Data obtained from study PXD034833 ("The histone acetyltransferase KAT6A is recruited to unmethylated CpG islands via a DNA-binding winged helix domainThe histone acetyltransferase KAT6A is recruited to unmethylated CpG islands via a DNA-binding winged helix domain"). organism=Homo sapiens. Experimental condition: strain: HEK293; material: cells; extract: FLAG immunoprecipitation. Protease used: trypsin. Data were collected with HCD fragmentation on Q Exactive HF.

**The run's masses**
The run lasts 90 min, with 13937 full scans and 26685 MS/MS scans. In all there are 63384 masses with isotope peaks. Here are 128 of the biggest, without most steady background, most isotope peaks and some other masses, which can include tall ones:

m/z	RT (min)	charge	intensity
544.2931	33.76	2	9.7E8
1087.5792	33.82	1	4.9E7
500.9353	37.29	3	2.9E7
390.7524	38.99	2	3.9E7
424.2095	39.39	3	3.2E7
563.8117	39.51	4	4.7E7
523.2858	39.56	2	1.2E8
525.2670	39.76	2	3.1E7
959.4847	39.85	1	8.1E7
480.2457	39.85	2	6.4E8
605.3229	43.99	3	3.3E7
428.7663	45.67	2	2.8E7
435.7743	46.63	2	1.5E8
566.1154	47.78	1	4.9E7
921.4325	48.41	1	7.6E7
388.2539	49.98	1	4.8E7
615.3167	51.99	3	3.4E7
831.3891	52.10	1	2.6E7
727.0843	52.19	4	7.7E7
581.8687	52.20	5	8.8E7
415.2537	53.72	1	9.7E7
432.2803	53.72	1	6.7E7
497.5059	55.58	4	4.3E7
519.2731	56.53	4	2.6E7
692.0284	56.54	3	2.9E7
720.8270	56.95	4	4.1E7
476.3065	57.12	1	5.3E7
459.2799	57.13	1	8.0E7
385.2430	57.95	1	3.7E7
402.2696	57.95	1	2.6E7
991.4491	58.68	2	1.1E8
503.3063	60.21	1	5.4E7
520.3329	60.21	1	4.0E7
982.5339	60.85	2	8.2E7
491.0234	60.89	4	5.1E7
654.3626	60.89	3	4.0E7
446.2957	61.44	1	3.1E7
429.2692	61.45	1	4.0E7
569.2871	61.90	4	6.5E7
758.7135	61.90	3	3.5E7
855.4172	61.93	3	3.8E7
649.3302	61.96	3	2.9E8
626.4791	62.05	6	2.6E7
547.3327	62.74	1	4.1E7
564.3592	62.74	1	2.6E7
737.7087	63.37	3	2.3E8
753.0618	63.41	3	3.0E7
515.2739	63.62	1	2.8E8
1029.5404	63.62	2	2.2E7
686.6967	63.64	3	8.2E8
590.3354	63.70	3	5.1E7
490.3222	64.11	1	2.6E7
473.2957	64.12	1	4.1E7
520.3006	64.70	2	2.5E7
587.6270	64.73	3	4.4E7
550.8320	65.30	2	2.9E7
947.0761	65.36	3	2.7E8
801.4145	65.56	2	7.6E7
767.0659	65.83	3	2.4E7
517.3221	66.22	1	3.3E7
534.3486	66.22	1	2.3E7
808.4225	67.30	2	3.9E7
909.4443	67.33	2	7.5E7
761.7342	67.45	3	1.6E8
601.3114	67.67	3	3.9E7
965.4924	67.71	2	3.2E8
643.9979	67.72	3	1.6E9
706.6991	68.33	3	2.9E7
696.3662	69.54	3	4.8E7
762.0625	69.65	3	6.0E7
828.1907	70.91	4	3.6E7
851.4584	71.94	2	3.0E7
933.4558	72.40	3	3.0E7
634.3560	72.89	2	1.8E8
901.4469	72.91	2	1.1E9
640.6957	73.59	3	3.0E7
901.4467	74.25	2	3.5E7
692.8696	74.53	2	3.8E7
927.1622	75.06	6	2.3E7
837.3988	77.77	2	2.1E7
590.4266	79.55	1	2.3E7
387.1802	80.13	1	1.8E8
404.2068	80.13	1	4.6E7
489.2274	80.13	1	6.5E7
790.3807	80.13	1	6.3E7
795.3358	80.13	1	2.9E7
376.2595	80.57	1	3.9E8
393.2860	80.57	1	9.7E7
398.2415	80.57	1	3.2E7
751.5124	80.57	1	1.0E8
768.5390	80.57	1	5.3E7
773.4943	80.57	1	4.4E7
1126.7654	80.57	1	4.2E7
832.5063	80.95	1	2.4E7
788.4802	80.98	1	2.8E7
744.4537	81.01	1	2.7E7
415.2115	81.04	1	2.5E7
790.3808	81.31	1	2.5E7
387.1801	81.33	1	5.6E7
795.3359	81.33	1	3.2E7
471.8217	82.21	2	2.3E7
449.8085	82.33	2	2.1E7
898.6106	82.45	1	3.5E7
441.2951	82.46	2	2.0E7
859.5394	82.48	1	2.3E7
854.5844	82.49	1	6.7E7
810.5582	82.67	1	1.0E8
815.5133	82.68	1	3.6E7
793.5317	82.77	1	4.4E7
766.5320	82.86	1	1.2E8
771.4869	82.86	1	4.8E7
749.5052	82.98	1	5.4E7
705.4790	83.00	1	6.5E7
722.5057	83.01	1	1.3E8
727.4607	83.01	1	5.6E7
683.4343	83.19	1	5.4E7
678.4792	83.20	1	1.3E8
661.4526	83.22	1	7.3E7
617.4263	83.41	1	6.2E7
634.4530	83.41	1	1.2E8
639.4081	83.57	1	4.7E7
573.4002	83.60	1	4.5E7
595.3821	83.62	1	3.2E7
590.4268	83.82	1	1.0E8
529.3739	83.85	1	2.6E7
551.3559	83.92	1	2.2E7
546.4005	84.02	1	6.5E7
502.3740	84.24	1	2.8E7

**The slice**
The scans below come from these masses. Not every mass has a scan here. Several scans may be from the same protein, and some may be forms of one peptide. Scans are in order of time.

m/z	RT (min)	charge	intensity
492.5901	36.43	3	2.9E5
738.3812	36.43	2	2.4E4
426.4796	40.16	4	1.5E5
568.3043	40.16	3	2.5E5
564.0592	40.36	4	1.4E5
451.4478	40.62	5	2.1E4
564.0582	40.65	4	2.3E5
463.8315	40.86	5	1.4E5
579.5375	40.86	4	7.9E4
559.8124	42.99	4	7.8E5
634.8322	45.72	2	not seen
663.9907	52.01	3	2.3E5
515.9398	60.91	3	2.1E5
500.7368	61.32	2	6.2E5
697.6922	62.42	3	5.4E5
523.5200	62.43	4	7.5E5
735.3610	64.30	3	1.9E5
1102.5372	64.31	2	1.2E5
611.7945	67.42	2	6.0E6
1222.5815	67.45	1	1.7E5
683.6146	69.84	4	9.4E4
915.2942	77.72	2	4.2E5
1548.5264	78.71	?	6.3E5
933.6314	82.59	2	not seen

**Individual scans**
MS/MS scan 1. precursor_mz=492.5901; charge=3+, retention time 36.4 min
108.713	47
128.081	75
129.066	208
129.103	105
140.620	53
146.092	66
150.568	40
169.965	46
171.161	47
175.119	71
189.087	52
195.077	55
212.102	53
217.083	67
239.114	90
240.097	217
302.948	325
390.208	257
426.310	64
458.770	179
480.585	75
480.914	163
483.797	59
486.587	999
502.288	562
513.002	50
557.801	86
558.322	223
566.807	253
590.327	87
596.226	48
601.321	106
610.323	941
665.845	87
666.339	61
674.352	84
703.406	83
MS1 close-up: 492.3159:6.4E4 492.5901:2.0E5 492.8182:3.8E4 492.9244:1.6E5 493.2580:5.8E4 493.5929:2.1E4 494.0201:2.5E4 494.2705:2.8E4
Fragment assignments: 175.12 (y1 +R), 390.21 (y4 +GAS), 590.33 (y6 +SL), 703.41 (y7 +L), 458.77 (y9(2+) +GR), 502.29 (y10(2+) +S), 566.81 (y11(2+) +E), 610.32 (y12(2+) +S), 674.35 (y13(2+) +Q), 557.80 (y11-H2O(2+)), 601.32 (y12-H2O(2+)), 665.85 (y13-NH3(2+)), 239.11 (b2-H2O), 240.10 (b2-NH3), 486.59 (p-H2O(3+)), 129.07 (internal GA), 189.09 (internal SE-CO), 217.08 (internal SE)
Best candidate: QQSESGRLSLGASR
Certainty: secure, 99%
Source protein: Mitogen-activated protein kinase kinase kinase 7 (MAP3K7, O43318)

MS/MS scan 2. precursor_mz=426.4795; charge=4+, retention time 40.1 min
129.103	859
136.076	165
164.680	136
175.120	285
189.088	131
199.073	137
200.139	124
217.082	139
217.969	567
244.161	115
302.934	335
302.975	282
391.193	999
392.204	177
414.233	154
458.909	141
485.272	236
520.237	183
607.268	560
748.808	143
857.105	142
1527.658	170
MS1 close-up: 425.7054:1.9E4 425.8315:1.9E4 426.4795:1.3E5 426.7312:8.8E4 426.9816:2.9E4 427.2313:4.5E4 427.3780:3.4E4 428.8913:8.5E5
Fragment assignments: 175.12 (y1 +R), 391.19 (y3 +SE), 520.24 (y4 +E), 607.27 (y5 +S), 200.14 (b2 +AK), 414.23 (b4 +DV), 485.27 (b5 +A), 189.09 (internal ES-CO), 199.07 (internal ES-H2O), 217.08 (internal ES)
Best candidate: AKDVAIKQIESESER
Certainty: secure, 99%
Source protein: Mitogen-activated protein kinase kinase kinase 7 (MAP3K7, O43318)

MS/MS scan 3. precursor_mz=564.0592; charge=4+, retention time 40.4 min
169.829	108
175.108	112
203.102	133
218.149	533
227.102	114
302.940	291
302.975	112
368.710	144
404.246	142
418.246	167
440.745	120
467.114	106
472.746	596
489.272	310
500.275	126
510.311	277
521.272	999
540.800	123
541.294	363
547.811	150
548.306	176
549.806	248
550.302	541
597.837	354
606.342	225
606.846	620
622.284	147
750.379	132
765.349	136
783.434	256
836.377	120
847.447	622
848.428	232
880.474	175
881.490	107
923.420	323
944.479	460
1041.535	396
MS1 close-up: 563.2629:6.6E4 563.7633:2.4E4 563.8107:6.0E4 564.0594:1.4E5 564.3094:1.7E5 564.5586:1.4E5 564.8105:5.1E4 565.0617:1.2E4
Fragment assignments: 218.15 (y2 +AK), 622.28 (y5 +EQM[Oxidation]), 750.38 (y6 +K), 847.45 (y7 +P), 944.48 (y8 +P), 472.75 (y8(2+)), 1041.54 (y9 +P), 521.27 (y9(2+)), 510.31 (b5), 368.71 (b7(2+) +PQ[Deamidated]), 418.25 (b8(2+) +V), 550.30 (b10(2+) +YT), 606.85 (b11(2+) +I), 783.43 (y7-CH4SO), 440.75 (y8-CH4SO(2+)), 489.27 (y9-CH4SO(2+)), 541.29 (b10-H2O(2+)), 597.84 (b11-H2O(2+)), 227.10 (internal PQ[Deamidated])
Best candidate: GRPKAPQ[Deamidated]VYTIPPPKEQM[Oxidation]AK
Certainty: probable, 85%
Next best: GRPKAPQVYTIPPPKEQM[Oxidation]AK as its M+1 isotope (outside chance, 10%)
The 1 Da shift has two readings: isotope or deamidation.

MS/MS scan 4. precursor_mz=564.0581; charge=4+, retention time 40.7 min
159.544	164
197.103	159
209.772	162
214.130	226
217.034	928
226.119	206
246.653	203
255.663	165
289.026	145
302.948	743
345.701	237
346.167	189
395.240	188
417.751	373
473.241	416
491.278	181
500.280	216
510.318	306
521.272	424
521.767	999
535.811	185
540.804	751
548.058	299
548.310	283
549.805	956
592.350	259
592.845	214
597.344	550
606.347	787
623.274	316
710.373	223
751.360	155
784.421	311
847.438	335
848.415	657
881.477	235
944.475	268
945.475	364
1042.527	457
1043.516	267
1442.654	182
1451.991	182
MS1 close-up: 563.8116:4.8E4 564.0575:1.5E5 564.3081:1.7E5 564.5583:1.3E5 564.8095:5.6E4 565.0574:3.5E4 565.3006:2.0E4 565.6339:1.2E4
Fragment assignments: 623.27 (y5), 751.36 (y6 +K), 848.42 (y7 +P), 945.48 (y8 +P), 473.24 (y8(2+)), 1042.53 (y9 +P), 521.77 (y9(2+)), 710.37 (y12(2+) +YTI), 214.13 (b2 +GR), 510.32 (b5 +PKA), 255.66 (b5(2+)), 417.75 (b8(2+) +PQV), 549.81 (b10(2+) +YT), 606.35 (b11(2+) +I), 784.42 (y7-CH4SO), 881.48 (y8-CH4SO), 197.10 (b2-NH3), 246.65 (b5-H2O(2+)), 540.80 (b10-H2O(2+)), 597.34 (b11-H2O(2+)), 548.06 (p-CH4SO(4+)), 226.12 (internal PQ), 548.31 (p-CH4SO(4+) iso1)
Best candidate: GRPKAPQVYTIPPPKEQ[Deamidated]M[Oxidation]AK
Certainty: probable, 85%
Next best: anything else (outside chance, 15%)

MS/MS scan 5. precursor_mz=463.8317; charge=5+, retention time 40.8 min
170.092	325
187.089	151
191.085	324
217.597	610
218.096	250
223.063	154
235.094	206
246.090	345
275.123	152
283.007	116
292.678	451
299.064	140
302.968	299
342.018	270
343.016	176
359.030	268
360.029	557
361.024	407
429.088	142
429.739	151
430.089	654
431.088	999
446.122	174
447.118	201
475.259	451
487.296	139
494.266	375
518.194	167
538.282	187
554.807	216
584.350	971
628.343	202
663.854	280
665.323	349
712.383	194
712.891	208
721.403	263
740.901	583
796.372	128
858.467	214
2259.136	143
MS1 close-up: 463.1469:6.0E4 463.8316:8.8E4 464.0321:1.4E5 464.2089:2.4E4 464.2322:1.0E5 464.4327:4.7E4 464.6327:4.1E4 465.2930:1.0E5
Fragment assignments: 487.30 (y4), 584.35 (y5 +P), 292.68 (y5(2+)), 721.40 (y6 +H), 858.47 (y7 +H), 429.74 (y7(2+)), 554.81 (y9(2+) +IH), 628.34 (y10(2+) +F), 663.85 (y11(2+) +A), 712.38 (y12(2+) +P), 475.26 (y12(3+)), 740.90 (y13(2+) +G), 494.27 (y13(3+)), 246.09 (b2 +NM), 518.19 (b5 +SGQ), 218.10 (a2), 275.12 (internal HH), 712.89 (y12(2+) iso1)
Best candidate: NMSGQVSMGPAFIHHHPPKSR
Certainty: secure, 99%
Source protein: TGF-beta-activated kinase 1 and MAP3K7-binding protein 2 (TAB2, Q9NYJ8)

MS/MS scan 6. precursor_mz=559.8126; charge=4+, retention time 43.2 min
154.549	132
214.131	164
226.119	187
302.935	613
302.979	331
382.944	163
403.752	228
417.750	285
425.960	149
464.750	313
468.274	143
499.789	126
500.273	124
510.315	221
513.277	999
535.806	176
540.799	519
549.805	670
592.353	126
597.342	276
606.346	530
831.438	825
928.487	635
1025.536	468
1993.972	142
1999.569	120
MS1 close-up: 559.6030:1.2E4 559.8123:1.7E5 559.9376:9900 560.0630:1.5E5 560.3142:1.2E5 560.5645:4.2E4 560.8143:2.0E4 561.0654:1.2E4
Against scan 4, this peptide measures about 16.98 Da lighter. The peaks in common include scan 4's b2, b5, b8(2+), b10(2+) and b11(2+). Moved by the same mass, divided by the ion's charge: scan 4's y7 to 831.44, y8 to 928.49, y8(2+) to 464.75, y9 to 1025.54, y9(2+) to 513.28.
Fragment assignments: 831.44 (y7), 928.49 (y8 +P), 464.75 (y8(2+)), 1025.54 (y9 +P), 513.28 (y9(2+)), 214.13 (b2 +GR), 510.32 (b5 +PKA), 417.75 (b8(2+) +PQV), 549.81 (b10(2+) +YT), 606.35 (b11(2+) +I), 540.80 (b10-H2O(2+)), 597.34 (b11-H2O(2+)), 226.12 (internal PQ)
Best candidate: GRPKAPQVYTIPPPKEQMAK
Certainty: probable, 90%

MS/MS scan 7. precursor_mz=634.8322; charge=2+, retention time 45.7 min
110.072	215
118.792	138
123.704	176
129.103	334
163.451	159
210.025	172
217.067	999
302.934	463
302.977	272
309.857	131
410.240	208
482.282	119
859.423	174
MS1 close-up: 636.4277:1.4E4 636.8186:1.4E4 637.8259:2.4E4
Fragment assignments: 859.42 (y6), 410.24 (b4), 110.07 (immonium H)
Best candidate: KPPSHWITM[Oxidation]R
Certainty: outside chance, 30%
Next best: anything else (favoured, 70%)
Source protein: Dynein axonemal heavy chain 14 (DNAH14, Q0VDD8), if the peptide is right

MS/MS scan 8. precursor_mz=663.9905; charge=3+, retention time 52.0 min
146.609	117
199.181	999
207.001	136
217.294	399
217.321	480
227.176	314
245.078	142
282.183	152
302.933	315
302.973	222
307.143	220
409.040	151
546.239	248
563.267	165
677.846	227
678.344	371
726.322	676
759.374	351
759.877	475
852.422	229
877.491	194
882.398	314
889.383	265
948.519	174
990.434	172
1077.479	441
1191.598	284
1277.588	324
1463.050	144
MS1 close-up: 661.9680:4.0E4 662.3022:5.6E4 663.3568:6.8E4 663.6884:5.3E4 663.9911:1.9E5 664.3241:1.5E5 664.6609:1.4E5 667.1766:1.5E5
Fragment assignments: 307.14 (y2 +C[Carbamidomethyl]K), 563.27 (y4 +QQ), 726.32 (y5 +Y), 889.38 (y6 +Y), 990.43 (y7 +T), 1077.48 (y8 +S), 1277.59 (y10 +SL), 882.40 (y14(2+)), 227.18 (b2 +LL), 546.24 (y4-NH3), 199.18 (a2), 245.08 (internal DE)
Best candidate: LLDENKSLSTYYQQC[Carbamidomethyl]K
Certainty: secure, 99%
Source protein: Mitogen-activated protein kinase kinase kinase 7 (MAP3K7, O43318)

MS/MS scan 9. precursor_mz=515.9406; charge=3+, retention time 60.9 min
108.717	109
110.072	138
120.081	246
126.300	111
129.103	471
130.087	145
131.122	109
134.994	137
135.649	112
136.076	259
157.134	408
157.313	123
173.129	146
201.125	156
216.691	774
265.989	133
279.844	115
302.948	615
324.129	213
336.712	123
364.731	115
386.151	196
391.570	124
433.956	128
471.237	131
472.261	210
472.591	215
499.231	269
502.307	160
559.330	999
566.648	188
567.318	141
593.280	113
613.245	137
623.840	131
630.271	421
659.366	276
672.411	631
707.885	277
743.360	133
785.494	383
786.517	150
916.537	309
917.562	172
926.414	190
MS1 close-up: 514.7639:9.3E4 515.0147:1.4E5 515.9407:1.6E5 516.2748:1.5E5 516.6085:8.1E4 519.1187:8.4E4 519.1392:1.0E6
Fragment assignments: 502.31 (y4), 559.33 (y5 +G), 672.41 (y6 +L), 336.71 (y6(2+)), 785.49 (y7 +L), 916.54 (y8 +M), 623.84 (y11(2+) +CNI), 707.89 (y13(2+) +PA), 472.26 (y13(3+)), 630.27 (b6), 129.10 (y1-H2O), 130.09 (y1-NH3), 613.25 (b6-NH3), 386.15 (internal PACN), 499.23 (internal PACNI), 472.59 (y13(3+) iso1)
Best candidate: MPACNIMLLGAQRK
Certainty: secure, 99%
Source protein: U4/U6 small nuclear ribonucleoprotein Prp31 (PRPF31, Q8WWY3)

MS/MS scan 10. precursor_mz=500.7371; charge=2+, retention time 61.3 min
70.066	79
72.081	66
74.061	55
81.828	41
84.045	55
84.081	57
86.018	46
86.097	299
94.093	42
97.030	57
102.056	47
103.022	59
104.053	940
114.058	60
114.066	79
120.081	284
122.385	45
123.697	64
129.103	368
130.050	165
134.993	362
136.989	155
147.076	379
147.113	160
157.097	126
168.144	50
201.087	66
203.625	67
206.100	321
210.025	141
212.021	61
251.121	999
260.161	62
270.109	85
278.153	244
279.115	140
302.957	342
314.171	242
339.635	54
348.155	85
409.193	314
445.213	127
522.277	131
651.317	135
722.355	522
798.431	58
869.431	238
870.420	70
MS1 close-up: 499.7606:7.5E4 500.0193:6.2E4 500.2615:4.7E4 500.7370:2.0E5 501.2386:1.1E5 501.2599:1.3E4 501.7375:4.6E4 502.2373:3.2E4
Fragment assignments: 147.11 (y1 +K), 278.15 (y2 +M), 409.19 (y3 +M), 522.28 (y4 +I), 651.32 (y5 +E), 722.36 (y6 +A), 869.43 (y7 +F), 279.12 (b2 +MF), 129.10 (y1-H2O), 251.12 (a2), 201.09 (internal AE), 314.17 (internal AEI), 348.16 (internal FAE), 445.21 (internal AEIM), 84.05 (immonium E-H2O), 84.08 (immonium K-NH3), 86.10 (immonium L/I), 102.06 (immonium E), 104.05 (immonium M), 120.08 (immonium F)
Best candidate: MFAEIMMK
Certainty: secure, 99%
Source protein: U4/U6 small nuclear ribonucleoprotein Prp31 (PRPF31, Q8WWY3)

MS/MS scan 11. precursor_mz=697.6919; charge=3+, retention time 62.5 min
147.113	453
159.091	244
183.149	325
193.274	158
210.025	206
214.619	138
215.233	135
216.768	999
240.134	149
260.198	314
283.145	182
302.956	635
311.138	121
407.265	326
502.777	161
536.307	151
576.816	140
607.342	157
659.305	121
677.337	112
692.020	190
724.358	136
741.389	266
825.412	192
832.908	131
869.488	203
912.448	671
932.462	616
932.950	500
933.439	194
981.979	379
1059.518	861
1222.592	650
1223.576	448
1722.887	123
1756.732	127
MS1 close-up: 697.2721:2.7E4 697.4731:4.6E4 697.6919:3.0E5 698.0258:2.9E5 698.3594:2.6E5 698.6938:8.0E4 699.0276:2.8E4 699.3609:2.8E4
Fragment assignments: 147.11 (y1 +K), 260.20 (y2 +L), 407.27 (y3 +F), 536.31 (y4 +E), 607.34 (y5 +A), 825.41 (y7 +SM), 912.45 (y8 +S), 1059.52 (y9 +F), 1222.59 (y10 +Y), 932.46 (y16(2+)), 981.98 (y17(2+) +V), 741.39 (b7), 869.49 (b8 +K), 677.34 (b12(2+)), 724.36 (b7-NH3), 692.02 (p-NH3(3+)), 283.15 (internal YF-CO), 311.14 (internal YF)
Best candidate: KVAEANQKYFSSMAEFLK
Certainty: secure, 99%
Source protein: U4/U6 small nuclear ribonucleoprotein Prp31 (PRPF31, Q8WWY3)

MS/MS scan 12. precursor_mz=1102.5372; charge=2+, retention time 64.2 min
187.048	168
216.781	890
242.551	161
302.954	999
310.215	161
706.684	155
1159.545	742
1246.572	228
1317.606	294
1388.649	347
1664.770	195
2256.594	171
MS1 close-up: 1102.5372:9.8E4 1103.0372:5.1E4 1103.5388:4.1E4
Fragment assignments: 1159.55 (y10), 1246.57 (y11 +S), 1317.61 (y12 +A), 1388.65 (y13 +A), 1664.77 (y15 +YI)
Best candidate: NQPTVYIAASPPNTDELMSR
Certainty: probable, 90%
Source protein: TGF-beta-activated kinase 1 and MAP3K7-binding protein 2 (TAB2, Q9NYJ8)

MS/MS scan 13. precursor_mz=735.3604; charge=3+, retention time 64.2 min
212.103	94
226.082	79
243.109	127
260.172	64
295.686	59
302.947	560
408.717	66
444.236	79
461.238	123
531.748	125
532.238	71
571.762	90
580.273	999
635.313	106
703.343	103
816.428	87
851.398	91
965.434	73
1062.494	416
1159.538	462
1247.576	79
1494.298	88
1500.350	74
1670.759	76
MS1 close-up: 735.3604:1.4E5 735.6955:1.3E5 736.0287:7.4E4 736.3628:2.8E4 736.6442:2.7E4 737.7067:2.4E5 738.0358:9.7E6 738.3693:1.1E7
Fragment assignments: 635.31 (y5), 851.40 (y7 +TD), 965.43 (y8 +N), 1062.49 (y9 +P), 531.75 (y9(2+)), 1159.54 (y10 +P), 580.27 (y10(2+)), 243.11 (b2 +NQ), 703.34 (b6), 816.43 (b7 +I), 571.76 (y10-NH3(2+)), 226.08 (b2-NH3), 212.10 (internal PN), 461.24 (internal PTVY)
Best candidate: NQPTVYIAASPPNTDELMSR
Certainty: probable, 90%
Source protein: TGF-beta-activated kinase 1 and MAP3K7-binding protein 2 (TAB2, Q9NYJ8)

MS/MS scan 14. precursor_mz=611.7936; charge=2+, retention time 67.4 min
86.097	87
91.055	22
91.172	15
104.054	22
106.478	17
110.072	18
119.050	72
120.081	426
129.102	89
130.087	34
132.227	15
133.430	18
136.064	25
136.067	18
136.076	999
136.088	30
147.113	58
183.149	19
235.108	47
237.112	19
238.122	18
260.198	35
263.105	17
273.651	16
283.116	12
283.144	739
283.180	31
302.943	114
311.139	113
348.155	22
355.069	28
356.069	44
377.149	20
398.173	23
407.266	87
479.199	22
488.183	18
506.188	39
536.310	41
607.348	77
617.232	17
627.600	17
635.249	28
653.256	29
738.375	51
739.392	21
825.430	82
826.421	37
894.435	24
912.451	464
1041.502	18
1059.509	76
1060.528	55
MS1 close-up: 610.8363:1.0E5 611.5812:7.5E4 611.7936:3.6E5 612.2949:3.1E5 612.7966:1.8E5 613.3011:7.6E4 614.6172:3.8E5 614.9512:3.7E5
Compared with scan 11, the neutral mass is about 868.48 Da lighter. Recurring here: that scan's y1, y2, y3, y4, y5, y7, y8 and y9.
Fragment assignments: 147.11 (y1 +K), 260.20 (y2 +L), 407.27 (y3 +F), 536.31 (y4 +E), 607.35 (y5 +A), 825.43 (y7 +SM), 912.45 (y8 +S), 1059.51 (y9 +F), 311.14 (b2 +YF), 398.17 (b3 +S), 129.10 (y1-H2O), 130.09 (y1-NH3), 894.44 (y8-H2O), 1041.50 (y9-H2O), 283.14 (a2), 235.11 (internal FS), 348.16 (internal AEF), 377.15 (internal SSMA), 479.20 (internal MAEF), 86.10 (immonium L/I), 104.05 (immonium M), 120.08 (immonium F), 136.08 (immonium Y)
Best candidate: YFSSMAEFLK
Certainty: secure, 99%
Source protein: U4/U6 small nuclear ribonucleoprotein Prp31 (PRPF31, Q8WWY3)

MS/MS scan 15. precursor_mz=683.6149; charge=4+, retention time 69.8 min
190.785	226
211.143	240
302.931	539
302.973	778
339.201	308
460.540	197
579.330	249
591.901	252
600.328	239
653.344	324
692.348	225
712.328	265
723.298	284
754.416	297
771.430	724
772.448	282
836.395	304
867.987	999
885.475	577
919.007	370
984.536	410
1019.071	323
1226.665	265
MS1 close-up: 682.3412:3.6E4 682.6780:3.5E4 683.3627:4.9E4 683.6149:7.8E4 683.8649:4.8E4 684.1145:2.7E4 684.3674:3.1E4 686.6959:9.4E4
Fragment assignments: 771.43 (y7), 885.48 (y8 +N), 984.54 (y9 +V), 1226.67 (y11 +EI), 867.99 (y16(2+)), 754.42 (y7-NH3), 211.14 (internal PL), 339.20 (internal PLQ)
Best candidate: SSGTASSVAFTPLQGLEIVNPQAAEKK as its M+1 isotope
Certainty: uncertain, 60%
Next best: anything else (uncertain, 40%)
Source protein: U4/U6 small nuclear ribonucleoprotein Prp31 (PRPF31, Q8WWY3), if the peptide is right

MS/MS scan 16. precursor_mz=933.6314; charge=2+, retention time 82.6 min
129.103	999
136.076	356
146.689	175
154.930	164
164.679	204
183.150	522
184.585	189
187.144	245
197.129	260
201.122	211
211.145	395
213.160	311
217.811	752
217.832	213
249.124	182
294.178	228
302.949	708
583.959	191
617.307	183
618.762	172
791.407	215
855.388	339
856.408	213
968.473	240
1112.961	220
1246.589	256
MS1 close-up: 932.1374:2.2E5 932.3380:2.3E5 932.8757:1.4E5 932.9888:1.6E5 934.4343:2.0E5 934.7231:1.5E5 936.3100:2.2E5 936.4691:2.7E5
Fragment assignments: nothing assigned
Best candidate: unidentified

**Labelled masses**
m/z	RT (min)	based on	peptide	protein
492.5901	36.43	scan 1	QQSESGRLSLGASR	MAP3K7
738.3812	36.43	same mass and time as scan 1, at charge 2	QQSESGRLSLGASR	MAP3K7
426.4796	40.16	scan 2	AKDVAIKQIESESER	MAP3K7
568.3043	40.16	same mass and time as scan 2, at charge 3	AKDVAIKQIESESER	MAP3K7
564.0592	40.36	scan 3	GRPKAPQ[Deamidated]VYTIPPPKEQM[Oxidation]AK	-
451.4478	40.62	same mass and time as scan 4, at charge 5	GRPKAPQVYTIPPPKEQ[Deamidated]M[Oxidation]AK	-
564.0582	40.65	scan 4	GRPKAPQVYTIPPPKEQ[Deamidated]M[Oxidation]AK	-
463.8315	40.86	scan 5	NMSGQVSMGPAFIHHHPPKSR	TAB2
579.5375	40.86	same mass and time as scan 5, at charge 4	NMSGQVSMGPAFIHHHPPKSR	TAB2
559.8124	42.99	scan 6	GRPKAPQVYTIPPPKEQMAK	-
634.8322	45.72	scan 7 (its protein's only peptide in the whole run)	KPPSHWITM[Oxidation]R (only a guess)	DNAH14, if the peptide is right (rests on one peptide)
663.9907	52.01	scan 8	LLDENKSLSTYYQQC[Carbamidomethyl]K	MAP3K7
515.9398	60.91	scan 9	MPACNIMLLGAQRK	PRPF31
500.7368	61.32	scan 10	MFAEIMMK	PRPF31
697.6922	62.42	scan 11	KVAEANQKYFSSMAEFLK	PRPF31
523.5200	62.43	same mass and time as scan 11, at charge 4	KVAEANQKYFSSMAEFLK	PRPF31
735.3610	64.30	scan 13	NQPTVYIAASPPNTDELMSR	TAB2
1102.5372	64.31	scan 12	NQPTVYIAASPPNTDELMSR	TAB2
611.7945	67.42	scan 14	YFSSMAEFLK	PRPF31
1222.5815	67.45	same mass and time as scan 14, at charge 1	YFSSMAEFLK	PRPF31
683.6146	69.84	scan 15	SSGTASSVAFTPLQGLEIVNPQAAEKK as its M+1 isotope (uncertain)	PRPF31, if the peptide is right
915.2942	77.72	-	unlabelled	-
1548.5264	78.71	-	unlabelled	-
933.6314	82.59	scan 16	unlabelled	-

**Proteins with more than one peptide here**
- Scans 1, 2 and 8: 3 peptides of Mitogen-activated protein kinase kinase kinase 7 (MAP3K7, O43318). These scans cover residues 57-71, 359-372 and 574-589 of its 606 residues.
- Scans 5, 12 and 13: 2 peptides of TGF-beta-activated kinase 1 and MAP3K7-binding protein 2 (TAB2, Q9NYJ8). These scans cover residues 363-382 and 421-441 of its 693 residues.
- Scans 9, 10, 11 and 14: 4 peptides of U4/U6 small nuclear ribonucleoprotein Prp31 (PRPF31, Q8WWY3). These scans cover residues 59-66, 244-257 and 471-488 of its 499 residues. Scan 15 may belong here too.